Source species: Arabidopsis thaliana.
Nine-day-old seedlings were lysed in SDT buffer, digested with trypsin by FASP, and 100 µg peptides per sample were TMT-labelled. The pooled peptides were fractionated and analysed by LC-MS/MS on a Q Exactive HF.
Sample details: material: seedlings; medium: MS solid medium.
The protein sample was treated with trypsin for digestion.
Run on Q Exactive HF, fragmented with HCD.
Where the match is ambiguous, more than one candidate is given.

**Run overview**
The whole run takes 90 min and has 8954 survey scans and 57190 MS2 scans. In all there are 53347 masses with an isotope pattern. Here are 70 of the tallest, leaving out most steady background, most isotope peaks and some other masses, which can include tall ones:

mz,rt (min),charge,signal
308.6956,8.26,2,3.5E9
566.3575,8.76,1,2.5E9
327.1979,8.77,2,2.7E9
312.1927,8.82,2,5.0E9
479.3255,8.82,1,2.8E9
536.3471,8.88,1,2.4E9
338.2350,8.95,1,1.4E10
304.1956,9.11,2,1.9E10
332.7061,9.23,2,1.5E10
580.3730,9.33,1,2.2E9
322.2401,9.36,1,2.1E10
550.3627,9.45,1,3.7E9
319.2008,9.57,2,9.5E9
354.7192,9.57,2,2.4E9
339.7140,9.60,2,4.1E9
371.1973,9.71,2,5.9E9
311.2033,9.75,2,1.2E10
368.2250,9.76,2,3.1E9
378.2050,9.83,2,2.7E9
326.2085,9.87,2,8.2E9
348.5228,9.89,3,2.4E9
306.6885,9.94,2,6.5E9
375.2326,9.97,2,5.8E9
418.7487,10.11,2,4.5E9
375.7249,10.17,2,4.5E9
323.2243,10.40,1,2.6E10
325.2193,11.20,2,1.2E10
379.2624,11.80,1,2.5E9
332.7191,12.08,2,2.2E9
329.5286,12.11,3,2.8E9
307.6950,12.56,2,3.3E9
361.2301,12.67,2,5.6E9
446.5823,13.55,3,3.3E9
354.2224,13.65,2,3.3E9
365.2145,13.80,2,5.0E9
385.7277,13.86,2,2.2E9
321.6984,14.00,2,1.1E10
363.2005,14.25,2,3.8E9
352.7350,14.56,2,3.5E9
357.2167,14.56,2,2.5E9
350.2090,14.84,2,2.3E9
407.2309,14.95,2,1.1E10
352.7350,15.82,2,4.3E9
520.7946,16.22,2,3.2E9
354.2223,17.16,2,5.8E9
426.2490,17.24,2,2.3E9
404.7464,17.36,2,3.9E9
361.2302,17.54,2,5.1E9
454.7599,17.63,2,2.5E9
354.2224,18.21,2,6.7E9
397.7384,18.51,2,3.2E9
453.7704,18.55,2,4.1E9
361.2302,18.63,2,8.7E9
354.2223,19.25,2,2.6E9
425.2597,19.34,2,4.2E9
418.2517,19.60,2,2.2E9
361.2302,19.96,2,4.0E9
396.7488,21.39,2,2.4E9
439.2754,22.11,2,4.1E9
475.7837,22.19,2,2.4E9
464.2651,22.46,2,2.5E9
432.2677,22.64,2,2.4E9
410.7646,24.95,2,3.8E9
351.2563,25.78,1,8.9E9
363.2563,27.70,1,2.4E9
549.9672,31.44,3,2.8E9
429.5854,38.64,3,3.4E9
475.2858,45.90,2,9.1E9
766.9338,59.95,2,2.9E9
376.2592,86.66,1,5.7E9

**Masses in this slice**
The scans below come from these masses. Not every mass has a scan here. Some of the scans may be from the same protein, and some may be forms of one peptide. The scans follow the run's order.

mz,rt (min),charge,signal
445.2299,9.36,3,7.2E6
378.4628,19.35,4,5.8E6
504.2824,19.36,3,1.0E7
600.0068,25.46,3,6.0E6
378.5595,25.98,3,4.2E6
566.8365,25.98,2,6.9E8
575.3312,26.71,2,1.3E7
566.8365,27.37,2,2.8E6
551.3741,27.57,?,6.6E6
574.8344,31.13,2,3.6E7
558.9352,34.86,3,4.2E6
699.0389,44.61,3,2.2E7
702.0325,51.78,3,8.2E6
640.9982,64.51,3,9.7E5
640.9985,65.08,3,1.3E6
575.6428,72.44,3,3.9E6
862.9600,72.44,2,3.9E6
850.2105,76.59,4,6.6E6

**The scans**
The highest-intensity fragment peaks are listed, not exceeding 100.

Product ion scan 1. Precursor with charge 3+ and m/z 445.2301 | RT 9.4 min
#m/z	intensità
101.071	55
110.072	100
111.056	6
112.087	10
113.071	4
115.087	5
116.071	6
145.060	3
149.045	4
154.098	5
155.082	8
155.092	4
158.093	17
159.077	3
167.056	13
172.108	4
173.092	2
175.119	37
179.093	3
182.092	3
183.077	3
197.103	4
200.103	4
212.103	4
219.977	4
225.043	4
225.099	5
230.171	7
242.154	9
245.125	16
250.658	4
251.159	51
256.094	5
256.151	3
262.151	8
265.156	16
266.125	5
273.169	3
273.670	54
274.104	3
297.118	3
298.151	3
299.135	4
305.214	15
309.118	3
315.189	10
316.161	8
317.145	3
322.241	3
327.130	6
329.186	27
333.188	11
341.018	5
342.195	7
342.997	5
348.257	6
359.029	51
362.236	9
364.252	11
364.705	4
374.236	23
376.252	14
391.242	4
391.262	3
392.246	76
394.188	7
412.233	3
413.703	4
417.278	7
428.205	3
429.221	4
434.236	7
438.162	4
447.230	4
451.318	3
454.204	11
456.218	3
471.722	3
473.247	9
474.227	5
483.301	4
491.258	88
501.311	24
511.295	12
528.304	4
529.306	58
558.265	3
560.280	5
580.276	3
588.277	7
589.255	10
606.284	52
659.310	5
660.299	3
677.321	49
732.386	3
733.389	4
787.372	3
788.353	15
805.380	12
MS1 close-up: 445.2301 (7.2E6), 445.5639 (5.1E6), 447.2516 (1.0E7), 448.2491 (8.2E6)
Fragment assignments: y1 = 175.119; y2 = 262.151; y3 = 333.188; y4 = 434.236; y5 = 491.258; y6 = 606.284; y7 = 677.321; y8 = 805.380; y9^2+ = 471.722; b1 = 392.246; b2 = 529.306; b2^2+ = 265.156; b3^2+ = 329.186; b4^2+ = 364.705; y1-NH3 = 158.093; y2-NH3 = 245.125; y3-NH3 = 316.161; y5-H2O = 473.247; y5-NH3 = 474.227; y6-H2O = 588.277; y6-NH3 = 589.255; y7-H2O = 659.310; y7-NH3 = 660.299; y8-H2O = 787.372; y8-NH3 = 788.353; y8-H2O^2+ = 394.188; b2-H2O = 511.295; b2-H2O^2+ = 256.151; b5-NH3^2+ = 413.703; a1 = 364.252; a2 = 501.311; int(TA-H2O) = 155.082; int(GT) = 159.077; int(QA-CO) = 172.108; int(TA) = 173.092; int(QA) = 200.103; int(N(+0.98)GT-H2O) = 256.094; int(HQ) = 266.125; int(N(+0.98)GT) = 274.104; int(GTAS) = 317.145; Imm-Q = 101.071; Imm-H = 110.072; Imm-R-NH3 = 112.087; tag ion = 305.214
Leading candidate: (+304.21)-SHQAN(+0.98)GTASR
Estimated confidence: 99%
Other candidates: n/a

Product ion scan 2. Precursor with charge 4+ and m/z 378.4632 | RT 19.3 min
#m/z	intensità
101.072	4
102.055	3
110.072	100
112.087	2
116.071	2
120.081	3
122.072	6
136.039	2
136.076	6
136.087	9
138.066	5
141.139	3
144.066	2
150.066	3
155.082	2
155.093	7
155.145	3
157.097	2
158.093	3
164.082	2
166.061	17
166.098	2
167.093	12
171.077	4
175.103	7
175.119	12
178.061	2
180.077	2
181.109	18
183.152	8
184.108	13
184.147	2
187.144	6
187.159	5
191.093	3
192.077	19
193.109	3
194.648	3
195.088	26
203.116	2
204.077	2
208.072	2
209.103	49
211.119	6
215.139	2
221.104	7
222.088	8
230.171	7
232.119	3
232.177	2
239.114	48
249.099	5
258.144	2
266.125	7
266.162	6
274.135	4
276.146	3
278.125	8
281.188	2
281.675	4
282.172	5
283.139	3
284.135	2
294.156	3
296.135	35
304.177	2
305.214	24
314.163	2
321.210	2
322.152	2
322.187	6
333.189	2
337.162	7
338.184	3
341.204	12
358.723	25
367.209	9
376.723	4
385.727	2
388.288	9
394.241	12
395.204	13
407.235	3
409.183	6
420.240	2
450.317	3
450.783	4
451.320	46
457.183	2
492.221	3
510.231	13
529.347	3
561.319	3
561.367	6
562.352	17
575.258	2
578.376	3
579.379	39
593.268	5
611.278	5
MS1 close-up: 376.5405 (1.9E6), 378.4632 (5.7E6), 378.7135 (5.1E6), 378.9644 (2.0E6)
Fragment assignments: y1 = 451.320; y2 = 579.379; y3^2+ = 358.723; y4^2+ = 394.241; y5^2+ = 450.783; b2 = 239.114; b3 = 296.135; b4 = 395.204; b5 = 510.231; b6 = 611.278; y2-H2O = 561.367; y2-NH3 = 562.352; y4-NH3^2+ = 385.727; b2-H2O = 221.104; b3-H2O = 278.125; b5-H2O = 492.221; b6-H2O = 593.268; a2 = 211.119; a4 = 367.209; int(GV) = 157.097; int(HG-CO) = 167.093; int(AH-CO) = 181.109; int(TL-CO) = 187.144; int(HG) = 195.088; int(AH) = 209.103; int(TL) = 215.139; int(HQ) = 266.125; int(HGV) = 294.156; int(LAH) = 322.187; int(AHQ) = 337.162; int(HGVD) = 409.183; Imm-Q = 101.072; Imm-H = 110.072; tag ion = 305.214
Leading candidate: THGVDTLAHQK(+304.21)
Estimated confidence: 99%
Other candidates: n/a

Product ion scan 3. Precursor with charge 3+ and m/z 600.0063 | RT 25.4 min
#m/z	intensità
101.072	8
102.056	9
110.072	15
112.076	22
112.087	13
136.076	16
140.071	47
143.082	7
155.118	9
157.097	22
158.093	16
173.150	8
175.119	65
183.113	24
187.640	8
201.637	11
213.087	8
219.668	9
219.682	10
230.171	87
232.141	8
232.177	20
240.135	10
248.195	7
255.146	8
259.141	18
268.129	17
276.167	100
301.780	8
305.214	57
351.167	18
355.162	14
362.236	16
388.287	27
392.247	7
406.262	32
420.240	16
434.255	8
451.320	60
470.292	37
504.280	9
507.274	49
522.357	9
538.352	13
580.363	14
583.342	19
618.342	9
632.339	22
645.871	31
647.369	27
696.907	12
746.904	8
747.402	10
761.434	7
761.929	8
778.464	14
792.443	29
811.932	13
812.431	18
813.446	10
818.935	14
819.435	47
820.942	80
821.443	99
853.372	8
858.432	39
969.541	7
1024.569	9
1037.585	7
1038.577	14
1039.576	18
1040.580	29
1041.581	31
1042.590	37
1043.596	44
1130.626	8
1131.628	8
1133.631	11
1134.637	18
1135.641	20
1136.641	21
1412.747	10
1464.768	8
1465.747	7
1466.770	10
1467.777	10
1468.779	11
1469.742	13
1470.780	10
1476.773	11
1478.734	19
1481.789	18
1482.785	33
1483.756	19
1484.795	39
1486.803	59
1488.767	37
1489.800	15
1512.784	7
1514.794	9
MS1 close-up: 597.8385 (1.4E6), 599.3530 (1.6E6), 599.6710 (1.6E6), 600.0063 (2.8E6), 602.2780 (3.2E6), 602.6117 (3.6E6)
Fragment assignments: y1 = 175.119; y2 = 276.167; y4 = 504.280; y5 = 632.339; y7 = 858.432; y8^2+ = 645.871; b1 = 392.247; b2 = 507.274; b3^2+ = 470.292; b5^2+ = 583.342; b6^2+ = 647.369; b7^2+ = 696.907; y1-NH3 = 158.093; y2-NH3 = 259.141; int(PEQ) = 355.162; Imm-Q = 101.072; Imm-E = 102.056; Imm-R-NH3 = 112.087; tag ion = 305.214
Leading candidate: (+304.21)-SDK(+304.21)PEQVETR picked at isotope +1
Estimated confidence: 99%
Other candidates: n/a

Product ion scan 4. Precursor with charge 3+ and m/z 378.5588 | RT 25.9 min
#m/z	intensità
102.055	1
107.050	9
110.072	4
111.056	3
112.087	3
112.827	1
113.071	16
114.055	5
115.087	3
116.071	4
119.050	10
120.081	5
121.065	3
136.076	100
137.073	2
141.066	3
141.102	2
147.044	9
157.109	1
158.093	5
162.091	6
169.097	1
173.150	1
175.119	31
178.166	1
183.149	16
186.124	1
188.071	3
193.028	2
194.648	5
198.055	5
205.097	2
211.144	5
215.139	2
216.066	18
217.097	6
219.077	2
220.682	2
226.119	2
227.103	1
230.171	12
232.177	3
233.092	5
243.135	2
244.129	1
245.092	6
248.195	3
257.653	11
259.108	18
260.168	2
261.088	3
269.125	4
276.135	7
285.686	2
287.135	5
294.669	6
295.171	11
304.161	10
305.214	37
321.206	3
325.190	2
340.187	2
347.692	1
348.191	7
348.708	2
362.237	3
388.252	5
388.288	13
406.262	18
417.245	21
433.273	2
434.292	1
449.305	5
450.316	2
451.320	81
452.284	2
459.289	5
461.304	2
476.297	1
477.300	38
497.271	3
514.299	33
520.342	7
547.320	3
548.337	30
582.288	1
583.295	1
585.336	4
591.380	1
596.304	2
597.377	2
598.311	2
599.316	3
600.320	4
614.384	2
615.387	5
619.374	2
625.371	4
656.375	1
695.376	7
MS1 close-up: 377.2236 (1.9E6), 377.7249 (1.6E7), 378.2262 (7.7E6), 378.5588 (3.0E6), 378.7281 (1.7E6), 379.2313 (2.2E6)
Fragment assignments: y1 = 175.119; y2 = 304.161; y3 = 417.245; y4 = 514.299; y4^2+ = 257.653; y5 = 585.336; y6 = 656.375; b1 = 406.262; b2 = 477.300; b3 = 548.337; b4 = 619.374; y1-H2O = 157.109; y1-NH3 = 158.093; y2-NH3 = 287.135; y4-NH3 = 497.271; b2-H2O = 459.289; a2 = 449.305; a3 = 520.342; a4 = 591.380; int(PIE) = 340.187; Imm-E = 102.055; Imm-R-NH3 = 112.087; tag ion = 305.214
Leading candidate: (+304.21)-TAAAPIER picked at isotope +1
Estimated confidence: 99%
Other candidates: n/a

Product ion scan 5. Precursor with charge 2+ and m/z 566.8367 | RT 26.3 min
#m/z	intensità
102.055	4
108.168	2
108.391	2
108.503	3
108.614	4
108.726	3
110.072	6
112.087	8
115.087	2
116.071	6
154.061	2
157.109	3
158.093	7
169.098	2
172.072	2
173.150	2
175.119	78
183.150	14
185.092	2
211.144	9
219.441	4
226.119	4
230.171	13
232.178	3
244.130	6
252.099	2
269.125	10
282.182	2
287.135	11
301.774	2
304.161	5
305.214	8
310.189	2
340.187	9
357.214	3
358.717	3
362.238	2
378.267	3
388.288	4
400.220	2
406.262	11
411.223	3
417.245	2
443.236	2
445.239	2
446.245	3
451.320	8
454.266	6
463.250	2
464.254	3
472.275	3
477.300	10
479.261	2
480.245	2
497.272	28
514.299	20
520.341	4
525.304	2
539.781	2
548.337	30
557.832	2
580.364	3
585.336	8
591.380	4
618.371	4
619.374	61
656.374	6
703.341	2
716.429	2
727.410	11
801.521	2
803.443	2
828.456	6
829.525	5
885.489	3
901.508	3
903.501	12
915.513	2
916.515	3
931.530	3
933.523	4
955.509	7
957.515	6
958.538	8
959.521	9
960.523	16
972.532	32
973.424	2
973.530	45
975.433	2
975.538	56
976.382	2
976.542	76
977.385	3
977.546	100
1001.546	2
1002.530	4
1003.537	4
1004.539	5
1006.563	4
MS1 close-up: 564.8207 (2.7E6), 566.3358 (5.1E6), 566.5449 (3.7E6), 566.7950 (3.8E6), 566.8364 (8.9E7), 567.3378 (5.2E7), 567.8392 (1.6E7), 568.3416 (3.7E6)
Fragment assignments: y1 = 175.119; y2 = 304.161; y3 = 417.245; y4 = 514.299; y5 = 585.336; y6 = 656.374; y7 = 727.410; b1 = 406.262; b2 = 477.300; b3 = 548.337; b4 = 619.374; b5 = 716.429; y1-H2O = 157.109; y1-NH3 = 158.093; y2-NH3 = 287.135; y3-NH3 = 400.220; y4-NH3 = 497.272; a1 = 378.267; a3 = 520.341; a4 = 591.380; prec-H2O^2+ = 557.832; int(API) = 282.182; int(PIE) = 340.187; int(APIE) = 411.223; Imm-E = 102.055; Imm-R-NH3 = 112.087; tag ion = 305.214
Leading candidate: (+304.21)-TAAAPIER
Estimated confidence: 99%
Other candidates: n/a

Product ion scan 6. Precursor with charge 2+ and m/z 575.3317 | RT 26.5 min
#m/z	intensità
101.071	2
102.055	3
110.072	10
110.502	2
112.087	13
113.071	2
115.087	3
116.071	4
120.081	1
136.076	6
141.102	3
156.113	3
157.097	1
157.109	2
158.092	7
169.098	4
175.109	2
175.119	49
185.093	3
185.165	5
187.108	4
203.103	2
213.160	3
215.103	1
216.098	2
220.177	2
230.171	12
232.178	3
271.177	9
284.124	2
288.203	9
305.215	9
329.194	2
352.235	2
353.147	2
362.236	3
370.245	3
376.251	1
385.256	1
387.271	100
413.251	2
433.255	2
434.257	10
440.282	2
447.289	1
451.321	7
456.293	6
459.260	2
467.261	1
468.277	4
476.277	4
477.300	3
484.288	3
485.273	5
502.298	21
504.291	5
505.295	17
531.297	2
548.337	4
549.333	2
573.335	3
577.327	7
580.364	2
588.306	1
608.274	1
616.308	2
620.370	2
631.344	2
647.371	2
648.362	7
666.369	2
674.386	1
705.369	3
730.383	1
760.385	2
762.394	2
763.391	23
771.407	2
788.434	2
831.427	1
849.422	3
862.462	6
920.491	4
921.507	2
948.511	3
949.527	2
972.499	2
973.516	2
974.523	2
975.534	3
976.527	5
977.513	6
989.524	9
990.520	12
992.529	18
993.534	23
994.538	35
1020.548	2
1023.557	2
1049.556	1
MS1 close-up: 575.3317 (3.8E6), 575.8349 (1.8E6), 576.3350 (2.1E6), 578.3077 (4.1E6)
Fragment assignments: y1 = 175.119; y2 = 288.203; y3 = 387.271; y4 = 502.298; y5 = 573.335; y6 = 674.386; b1 = 362.236; b2 = 476.277; b3 = 577.327; b4 = 648.362; b5 = 763.391; b6 = 862.462; y1-H2O = 157.109; y1-NH3 = 158.092; y2-NH3 = 271.177; y3-NH3 = 370.245; y4-H2O = 484.288; y4-NH3 = 485.273; y7-NH3 = 771.407; a3 = 549.333; a4 = 620.370; int(VI-CO) = 185.165; int(N(+0.98)V-CO) = 187.108; int(VI) = 213.160; int(N(+0.98)V) = 215.103; int(NT) = 216.098; Imm-R-NH3 = 112.087; tag ion = 305.215
Leading candidate: (+304.21)-GNTAN(+0.98)VIR
Estimated confidence: 99%
Other candidates: n/a

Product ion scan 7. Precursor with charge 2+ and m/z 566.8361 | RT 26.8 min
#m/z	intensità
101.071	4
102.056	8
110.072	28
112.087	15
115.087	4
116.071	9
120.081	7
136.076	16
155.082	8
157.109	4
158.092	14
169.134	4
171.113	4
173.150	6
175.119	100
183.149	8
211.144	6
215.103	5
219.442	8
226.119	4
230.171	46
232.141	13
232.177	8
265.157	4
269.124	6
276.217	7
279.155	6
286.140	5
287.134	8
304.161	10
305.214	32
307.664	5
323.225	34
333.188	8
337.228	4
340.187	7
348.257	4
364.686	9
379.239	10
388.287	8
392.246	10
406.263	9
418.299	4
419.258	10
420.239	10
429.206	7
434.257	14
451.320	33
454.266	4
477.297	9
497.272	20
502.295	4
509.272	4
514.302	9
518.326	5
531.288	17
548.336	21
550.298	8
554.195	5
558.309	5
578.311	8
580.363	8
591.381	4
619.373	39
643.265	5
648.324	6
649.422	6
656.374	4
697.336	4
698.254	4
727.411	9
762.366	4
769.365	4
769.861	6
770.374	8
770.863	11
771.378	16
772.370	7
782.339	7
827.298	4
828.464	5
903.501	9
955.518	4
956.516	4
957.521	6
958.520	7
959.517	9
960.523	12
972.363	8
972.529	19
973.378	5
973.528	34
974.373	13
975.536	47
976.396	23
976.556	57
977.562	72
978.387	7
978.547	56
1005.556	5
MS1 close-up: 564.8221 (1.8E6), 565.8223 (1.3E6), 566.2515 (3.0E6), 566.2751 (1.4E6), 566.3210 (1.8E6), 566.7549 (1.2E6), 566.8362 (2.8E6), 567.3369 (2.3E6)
The same precursor as scan 5. The peaks in common include scan 5's b2, b3, b4, y1, y2, y4, y6 and y7.
Fragment assignments: y1 = 175.119; y2 = 304.161; y4 = 514.302; y6 = 656.374; y7 = 727.411; b1 = 406.263; b2 = 477.297; b3 = 548.336; b4 = 619.373; y1-H2O = 157.109; y1-NH3 = 158.092; y2-NH3 = 287.134; y4-NH3 = 497.272; a4 = 591.381; Imm-E = 102.056; Imm-R-NH3 = 112.087; tag ion = 305.214
Leading candidate: (+304.21)-TAAAPIER
Estimated confidence: 98%
Other candidates: n/a

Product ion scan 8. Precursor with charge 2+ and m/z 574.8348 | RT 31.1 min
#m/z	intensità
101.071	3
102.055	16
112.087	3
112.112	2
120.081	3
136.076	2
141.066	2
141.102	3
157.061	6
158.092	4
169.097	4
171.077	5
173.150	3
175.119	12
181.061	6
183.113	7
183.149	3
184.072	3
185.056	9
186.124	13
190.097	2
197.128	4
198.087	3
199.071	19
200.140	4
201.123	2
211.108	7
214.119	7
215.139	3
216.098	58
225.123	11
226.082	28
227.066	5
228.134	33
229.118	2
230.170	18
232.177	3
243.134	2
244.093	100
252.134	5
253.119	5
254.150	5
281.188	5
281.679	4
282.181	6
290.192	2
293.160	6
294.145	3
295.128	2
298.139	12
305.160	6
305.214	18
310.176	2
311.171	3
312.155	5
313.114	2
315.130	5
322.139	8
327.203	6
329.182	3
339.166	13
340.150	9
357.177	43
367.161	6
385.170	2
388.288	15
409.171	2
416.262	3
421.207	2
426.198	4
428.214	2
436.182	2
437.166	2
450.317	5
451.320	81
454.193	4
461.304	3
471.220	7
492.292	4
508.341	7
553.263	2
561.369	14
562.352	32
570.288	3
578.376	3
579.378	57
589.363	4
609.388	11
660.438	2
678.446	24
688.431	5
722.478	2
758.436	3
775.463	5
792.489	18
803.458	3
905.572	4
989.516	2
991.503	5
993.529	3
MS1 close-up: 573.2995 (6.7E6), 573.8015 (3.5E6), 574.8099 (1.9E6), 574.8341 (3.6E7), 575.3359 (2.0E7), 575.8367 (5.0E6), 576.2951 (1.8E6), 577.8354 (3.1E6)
Fragment assignments: y1 = 451.320; y2 = 579.378; y3 = 678.446; y4 = 792.489; y5 = 905.572; b2 = 244.093; b3 = 357.177; b4 = 471.220; b5 = 570.288; y2-H2O = 561.369; y2-NH3 = 562.352; y3-H2O = 660.438; y4-NH3 = 775.463; b2-H2O = 226.082; b2-NH3 = 227.066; b3-H2O = 339.166; b3-NH3 = 340.150; b4-NH3 = 454.193; b5-NH3 = 553.263; a2 = 216.098; a3 = 329.182; int(NV-CO) = 186.124; int(LN-CO) = 200.140; int(NV) = 214.119; int(EL-CO) = 215.139; int(EL-H2O) = 225.123; int(LN) = 228.134; int(EL) = 243.134; int(LNV) = 327.203; Imm-Q = 101.071; Imm-E = 102.055; tag ion = 305.214
Leading candidate: NELNVQK(+304.21)
Estimated confidence: 98%
Other candidates: n/a

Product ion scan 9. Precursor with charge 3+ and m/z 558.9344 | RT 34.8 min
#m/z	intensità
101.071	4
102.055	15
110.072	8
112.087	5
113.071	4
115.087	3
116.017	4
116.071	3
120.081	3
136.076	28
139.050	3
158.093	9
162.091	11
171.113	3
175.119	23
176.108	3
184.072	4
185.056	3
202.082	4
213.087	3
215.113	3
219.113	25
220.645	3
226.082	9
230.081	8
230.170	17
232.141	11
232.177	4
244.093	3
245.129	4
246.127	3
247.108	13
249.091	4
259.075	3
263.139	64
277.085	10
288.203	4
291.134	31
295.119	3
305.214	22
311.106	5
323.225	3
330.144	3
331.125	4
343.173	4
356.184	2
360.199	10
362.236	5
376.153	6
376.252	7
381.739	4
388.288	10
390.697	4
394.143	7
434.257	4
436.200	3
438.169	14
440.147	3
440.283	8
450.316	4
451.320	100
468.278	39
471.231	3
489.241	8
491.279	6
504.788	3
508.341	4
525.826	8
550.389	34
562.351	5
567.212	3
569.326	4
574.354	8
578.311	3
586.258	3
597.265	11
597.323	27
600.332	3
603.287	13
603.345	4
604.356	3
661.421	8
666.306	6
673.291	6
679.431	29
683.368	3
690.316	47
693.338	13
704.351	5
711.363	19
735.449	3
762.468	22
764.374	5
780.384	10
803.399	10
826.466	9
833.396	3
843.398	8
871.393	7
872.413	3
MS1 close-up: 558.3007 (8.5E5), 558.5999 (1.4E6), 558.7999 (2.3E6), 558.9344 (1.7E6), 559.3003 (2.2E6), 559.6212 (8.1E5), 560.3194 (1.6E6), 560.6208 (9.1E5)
Fragment assignments: y1 = 175.119; y2 = 232.141; y3 = 360.199; y4 = 489.241; y5 = 603.287; y6 = 690.316; y7 = 803.399; b1 = 468.278; b2 = 597.323; b3 = 711.363; b4 = 871.393; y1-NH3 = 158.093; y2-NH3 = 215.113; y3-NH3 = 343.173; y4-H2O = 471.231; y5-NH3 = 586.258; y6-NH3 = 673.291; a1 = 440.283; a2 = 569.326; a3 = 683.368; a4 = 843.398; int(SNE) = 331.125; Imm-Q = 101.071; Imm-E = 102.055; Imm-R-NH3 = 112.087; Imm-Y = 136.076; tag ion = 305.214
Leading candidate: (+304.21)-YENC(+57.02)LSNEQGR picked at isotope +1
Estimated confidence: 99%
Other candidates: n/a

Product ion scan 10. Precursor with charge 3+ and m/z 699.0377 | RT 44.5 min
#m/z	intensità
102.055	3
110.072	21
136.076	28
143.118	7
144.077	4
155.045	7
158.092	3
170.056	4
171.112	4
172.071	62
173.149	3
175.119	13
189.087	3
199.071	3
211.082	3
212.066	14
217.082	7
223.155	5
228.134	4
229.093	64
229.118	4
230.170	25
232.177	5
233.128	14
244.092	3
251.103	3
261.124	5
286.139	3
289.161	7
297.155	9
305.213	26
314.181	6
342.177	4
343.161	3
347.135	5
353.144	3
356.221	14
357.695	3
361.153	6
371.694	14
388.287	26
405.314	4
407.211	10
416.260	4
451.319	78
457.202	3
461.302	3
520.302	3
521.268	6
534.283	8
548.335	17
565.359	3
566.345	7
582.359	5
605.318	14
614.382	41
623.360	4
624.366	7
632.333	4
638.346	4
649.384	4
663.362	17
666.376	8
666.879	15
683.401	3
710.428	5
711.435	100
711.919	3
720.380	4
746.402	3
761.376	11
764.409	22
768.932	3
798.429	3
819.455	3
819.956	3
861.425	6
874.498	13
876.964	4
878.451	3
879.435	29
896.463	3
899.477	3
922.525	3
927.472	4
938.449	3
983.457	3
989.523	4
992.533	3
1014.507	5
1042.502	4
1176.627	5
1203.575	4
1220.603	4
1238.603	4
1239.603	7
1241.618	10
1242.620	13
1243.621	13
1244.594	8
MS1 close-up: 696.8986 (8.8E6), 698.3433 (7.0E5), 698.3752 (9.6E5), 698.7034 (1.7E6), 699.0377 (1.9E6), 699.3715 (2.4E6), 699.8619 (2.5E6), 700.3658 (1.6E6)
Fragment assignments: y1 = 451.319; y2 = 582.359; b3 = 534.283; b4 = 605.318; b5^2+ = 371.694; b6^2+ = 407.211; b8^2+ = 521.268; y8-H2O^2+ = 632.333; Imm-E = 102.055; Imm-H = 110.072; tag ion = 305.213
Leading candidate: (+304.21)-GGDAHAIDVDEQMK(+304.21) picked at isotope +1
Estimated confidence: 90%
Other candidates: n/a

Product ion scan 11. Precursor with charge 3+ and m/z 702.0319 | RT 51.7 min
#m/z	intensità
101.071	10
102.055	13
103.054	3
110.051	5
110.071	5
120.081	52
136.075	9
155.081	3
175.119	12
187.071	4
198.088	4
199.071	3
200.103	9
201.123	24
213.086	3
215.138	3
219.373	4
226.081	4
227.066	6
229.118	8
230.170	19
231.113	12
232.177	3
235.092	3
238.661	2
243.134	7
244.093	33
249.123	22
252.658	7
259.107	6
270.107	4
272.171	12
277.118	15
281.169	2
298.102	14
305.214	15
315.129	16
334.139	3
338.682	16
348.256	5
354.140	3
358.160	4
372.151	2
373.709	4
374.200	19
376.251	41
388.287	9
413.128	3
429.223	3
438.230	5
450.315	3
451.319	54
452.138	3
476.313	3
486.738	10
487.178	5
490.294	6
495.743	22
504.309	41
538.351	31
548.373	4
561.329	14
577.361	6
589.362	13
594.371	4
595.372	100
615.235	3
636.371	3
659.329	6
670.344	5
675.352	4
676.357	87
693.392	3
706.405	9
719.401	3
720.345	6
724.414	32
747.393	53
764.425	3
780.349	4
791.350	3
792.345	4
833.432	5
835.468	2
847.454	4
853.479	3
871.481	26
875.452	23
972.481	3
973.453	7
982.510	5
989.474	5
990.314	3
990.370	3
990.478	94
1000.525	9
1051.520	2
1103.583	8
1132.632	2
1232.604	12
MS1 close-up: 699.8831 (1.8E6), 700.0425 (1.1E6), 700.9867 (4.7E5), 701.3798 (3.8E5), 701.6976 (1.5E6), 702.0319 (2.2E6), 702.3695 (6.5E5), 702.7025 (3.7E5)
Fragment assignments: y1 = 451.319; y2 = 538.351; y3 = 595.372; y4 = 724.414; y5 = 871.481; y6 = 1000.525; b1 = 376.251; b2 = 504.309; b3 = 561.329; b4 = 676.357; b5 = 747.393; b6 = 875.452; b7 = 990.478; b9 = 1232.604; y3-H2O = 577.361; y4-H2O = 706.405; y5-H2O = 853.479; y6-H2O = 982.510; b4-NH3 = 659.329; b7-NH3 = 973.453; a1 = 348.256; a2 = 476.313; a5 = 719.401; a6 = 847.454; int(DA) = 187.071; int(AQ) = 200.103; int(DI-CO) = 201.123; int(IE-CO) = 215.138; int(DI) = 229.118; int(IE) = 243.134; int(QD) = 244.093; int(EF-CO) = 249.123; int(EF-H2O) = 259.107; int(EF) = 277.118; int(DAQ) = 315.129; int(FEG) = 334.139; int(DIE) = 358.160; int(QGDA) = 372.151; Imm-Q = 101.071; Imm-E = 102.055; Imm-F = 120.081; tag ion = 305.214
Leading candidate: (+304.21)-AQGDAQDIEFEGSK(+304.21) picked at isotope +1
Estimated confidence: 99%
Other candidates: n/a

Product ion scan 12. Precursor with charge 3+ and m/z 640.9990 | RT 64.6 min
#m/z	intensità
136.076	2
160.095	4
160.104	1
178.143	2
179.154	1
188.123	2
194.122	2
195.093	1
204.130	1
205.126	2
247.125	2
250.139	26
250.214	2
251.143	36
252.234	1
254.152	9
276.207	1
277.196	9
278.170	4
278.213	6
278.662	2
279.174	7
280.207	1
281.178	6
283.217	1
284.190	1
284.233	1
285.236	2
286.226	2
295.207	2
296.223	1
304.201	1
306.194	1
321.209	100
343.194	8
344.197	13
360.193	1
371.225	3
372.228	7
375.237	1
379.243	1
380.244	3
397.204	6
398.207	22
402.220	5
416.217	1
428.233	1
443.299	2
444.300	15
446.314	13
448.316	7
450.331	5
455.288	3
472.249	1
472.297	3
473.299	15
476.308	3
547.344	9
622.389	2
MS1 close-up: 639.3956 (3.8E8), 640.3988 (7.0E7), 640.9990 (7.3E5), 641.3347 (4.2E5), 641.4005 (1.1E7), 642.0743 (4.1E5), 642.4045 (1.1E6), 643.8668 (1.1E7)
Fragment assignments: b2^2+ = 278.662; b3^2+ = 360.193; Imm-Y = 136.076
Leading candidate: (+304.21)-HNYLVM(+15.99)DVEDIPR
Estimated confidence: 60%
Other candidates: n/a

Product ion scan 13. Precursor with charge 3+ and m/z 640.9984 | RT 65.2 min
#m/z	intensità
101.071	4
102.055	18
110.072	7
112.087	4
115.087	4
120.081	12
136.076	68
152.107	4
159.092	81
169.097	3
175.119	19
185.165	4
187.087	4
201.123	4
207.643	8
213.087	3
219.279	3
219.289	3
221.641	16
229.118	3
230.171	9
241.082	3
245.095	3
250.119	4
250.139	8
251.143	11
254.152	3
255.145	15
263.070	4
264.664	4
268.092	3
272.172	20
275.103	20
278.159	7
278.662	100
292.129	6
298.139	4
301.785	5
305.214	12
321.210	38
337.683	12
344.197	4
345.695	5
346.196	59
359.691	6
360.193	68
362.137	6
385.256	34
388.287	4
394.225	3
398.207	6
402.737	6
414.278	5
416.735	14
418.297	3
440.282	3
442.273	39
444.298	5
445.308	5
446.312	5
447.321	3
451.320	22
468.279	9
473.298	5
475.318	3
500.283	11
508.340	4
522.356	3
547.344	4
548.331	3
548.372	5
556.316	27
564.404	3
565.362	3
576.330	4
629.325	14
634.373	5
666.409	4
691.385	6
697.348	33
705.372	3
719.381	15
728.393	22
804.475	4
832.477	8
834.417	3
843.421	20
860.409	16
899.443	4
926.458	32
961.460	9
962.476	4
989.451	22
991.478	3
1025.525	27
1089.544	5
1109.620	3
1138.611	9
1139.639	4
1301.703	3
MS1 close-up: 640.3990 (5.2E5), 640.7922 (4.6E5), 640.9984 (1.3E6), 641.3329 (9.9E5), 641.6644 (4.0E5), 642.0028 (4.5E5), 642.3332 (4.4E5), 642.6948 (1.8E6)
Fragment assignments: y1 = 175.119; y2 = 272.172; y3 = 385.256; y4 = 500.283; y5 = 629.325; y6 = 728.393; y7 = 843.421; b1 = 442.273; b1^2+ = 221.641; b2 = 556.316; b2^2+ = 278.662; b3 = 719.381; b3^2+ = 360.193; b4^2+ = 416.735; y2-NH3 = 255.145; y8-CH4SO = 926.458; y9-CH4SO = 1025.525; y10-CH4SO = 1138.611; a1 = 414.278; a3 = 691.385; int(VE-CO) = 201.123; int(VE) = 229.118; int(M(+15.99)D) = 263.070; int(VM(+15.99)D) = 362.137; Imm-E = 102.055; Imm-H = 110.072; Imm-R-NH3 = 112.087; Imm-Y = 136.076; tag ion = 305.214
Leading candidate: (+304.21)-HNYLVM(+15.99)DVEDIPR
Estimated confidence: 99%
Other candidates: n/a

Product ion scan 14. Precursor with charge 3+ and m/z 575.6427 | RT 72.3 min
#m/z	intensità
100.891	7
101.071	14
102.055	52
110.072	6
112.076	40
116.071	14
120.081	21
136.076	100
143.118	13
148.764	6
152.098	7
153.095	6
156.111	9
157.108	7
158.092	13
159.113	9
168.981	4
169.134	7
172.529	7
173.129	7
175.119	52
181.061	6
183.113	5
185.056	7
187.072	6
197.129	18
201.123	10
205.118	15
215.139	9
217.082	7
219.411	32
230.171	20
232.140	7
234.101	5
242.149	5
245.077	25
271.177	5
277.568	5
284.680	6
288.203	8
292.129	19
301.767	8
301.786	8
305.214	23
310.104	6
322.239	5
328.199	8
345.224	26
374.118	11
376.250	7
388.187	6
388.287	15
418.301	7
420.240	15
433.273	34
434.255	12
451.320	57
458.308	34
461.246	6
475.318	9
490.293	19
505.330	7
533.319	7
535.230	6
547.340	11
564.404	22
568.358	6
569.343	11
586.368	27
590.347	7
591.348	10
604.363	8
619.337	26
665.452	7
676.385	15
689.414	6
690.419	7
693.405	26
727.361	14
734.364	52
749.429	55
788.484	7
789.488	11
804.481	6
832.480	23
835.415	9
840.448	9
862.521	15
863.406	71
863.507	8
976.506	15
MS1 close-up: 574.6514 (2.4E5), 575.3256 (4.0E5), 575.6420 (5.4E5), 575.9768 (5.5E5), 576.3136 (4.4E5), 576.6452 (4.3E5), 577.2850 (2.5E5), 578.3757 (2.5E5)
Fragment assignments: y1 = 175.119; y2 = 288.203; y3 = 345.224; y4 = 458.308; y5 = 586.368; y6 = 749.429; y7 = 862.521; b1 = 433.273; b2 = 490.293; b3 = 619.337; b4 = 734.364; b5 = 863.406; y1-H2O = 157.108; y1-NH3 = 158.092; y2-NH3 = 271.177; y3-NH3 = 328.199; y5-NH3 = 569.343; a3 = 591.348; a5 = 835.415; int(GE) = 187.072; int(ED-CO) = 217.082; int(QL) = 242.149; int(ED) = 245.077; int(YQ) = 292.129; int(EDE) = 374.118; Imm-Q = 101.071; Imm-E = 102.055; Imm-Y = 136.076; tag ion = 305.214
Leading candidate: (+304.21)-QGEDELYQLGIR
Estimated confidence: 99%
Other candidates: n/a

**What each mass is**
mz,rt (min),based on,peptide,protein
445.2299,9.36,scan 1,(+304.21)-SHQAN(+0.98)GTASR,ICL
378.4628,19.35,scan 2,THGVDTLAHQK(+304.21),ICL
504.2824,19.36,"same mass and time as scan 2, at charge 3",THGVDTLAHQK(+304.21),ICL
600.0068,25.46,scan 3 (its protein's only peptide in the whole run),(+304.21)-SDK(+304.21)PEQVETR picked at isotope +1,IAR1 (rests on one peptide)
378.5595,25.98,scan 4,(+304.21)-TAAAPIER picked at isotope +1,AAC1 (or a close relative)
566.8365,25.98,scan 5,(+304.21)-TAAAPIER,AAC1 (or a close relative)
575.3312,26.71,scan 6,(+304.21)-GNTAN(+0.98)VIR,AAC1 (or a close relative)
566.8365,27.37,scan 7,(+304.21)-TAAAPIER,AAC1 (or a close relative)
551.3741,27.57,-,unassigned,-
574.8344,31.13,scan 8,NELNVQK(+304.21),ALS
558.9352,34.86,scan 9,(+304.21)-YENC(+57.02)LSNEQGR picked at isotope +1,ICL
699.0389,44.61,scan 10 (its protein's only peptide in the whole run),(+304.21)-GGDAHAIDVDEQMK(+304.21) picked at isotope +1,hypothetical protein (A0A384KT86) (rests on one peptide)
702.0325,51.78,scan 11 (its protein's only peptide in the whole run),(+304.21)-AQGDAQDIEFEGSK(+304.21) picked at isotope +1,MSR1 (rests on one peptide)
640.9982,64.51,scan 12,(+304.21)-HNYLVM(+15.99)DVEDIPR (uncertain),"ALS, if the peptide is right"
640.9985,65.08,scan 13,(+304.21)-HNYLVM(+15.99)DVEDIPR,ALS
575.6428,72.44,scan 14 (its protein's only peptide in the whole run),(+304.21)-QGEDELYQLGIR,Multiple inositol polyphosphate phosphatase 1 (A0A7G2DS08) (rests on one peptide)
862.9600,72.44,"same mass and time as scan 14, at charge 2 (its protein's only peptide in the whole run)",(+304.21)-QGEDELYQLGIR,Multiple inositol polyphosphate phosphatase 1 (A0A7G2DS08) (rests on one peptide)
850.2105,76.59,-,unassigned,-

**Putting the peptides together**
- Scans 1, 2 and 9: 3 peptides of Isocitrate lyase (ICL, P28297). These scans cover residues 72-81, 348-358 and 508-518 of its 576 residues.
- Scans 4, 5, 6 and 7: 2 peptides of ADP,ATP carrier protein 1, mitochondrial (AAC1, P31167). These scans cover residues 96-103 and 146-153 of its 381 residues. Each could also come from a close relative.
- Scans 8 and 13: 2 peptides of Acetolactate synthase, chloroplastic (ALS, P17597). These scans cover residues 221-233 and 442-448 of its 670 residues. Scan 12 may belong here too.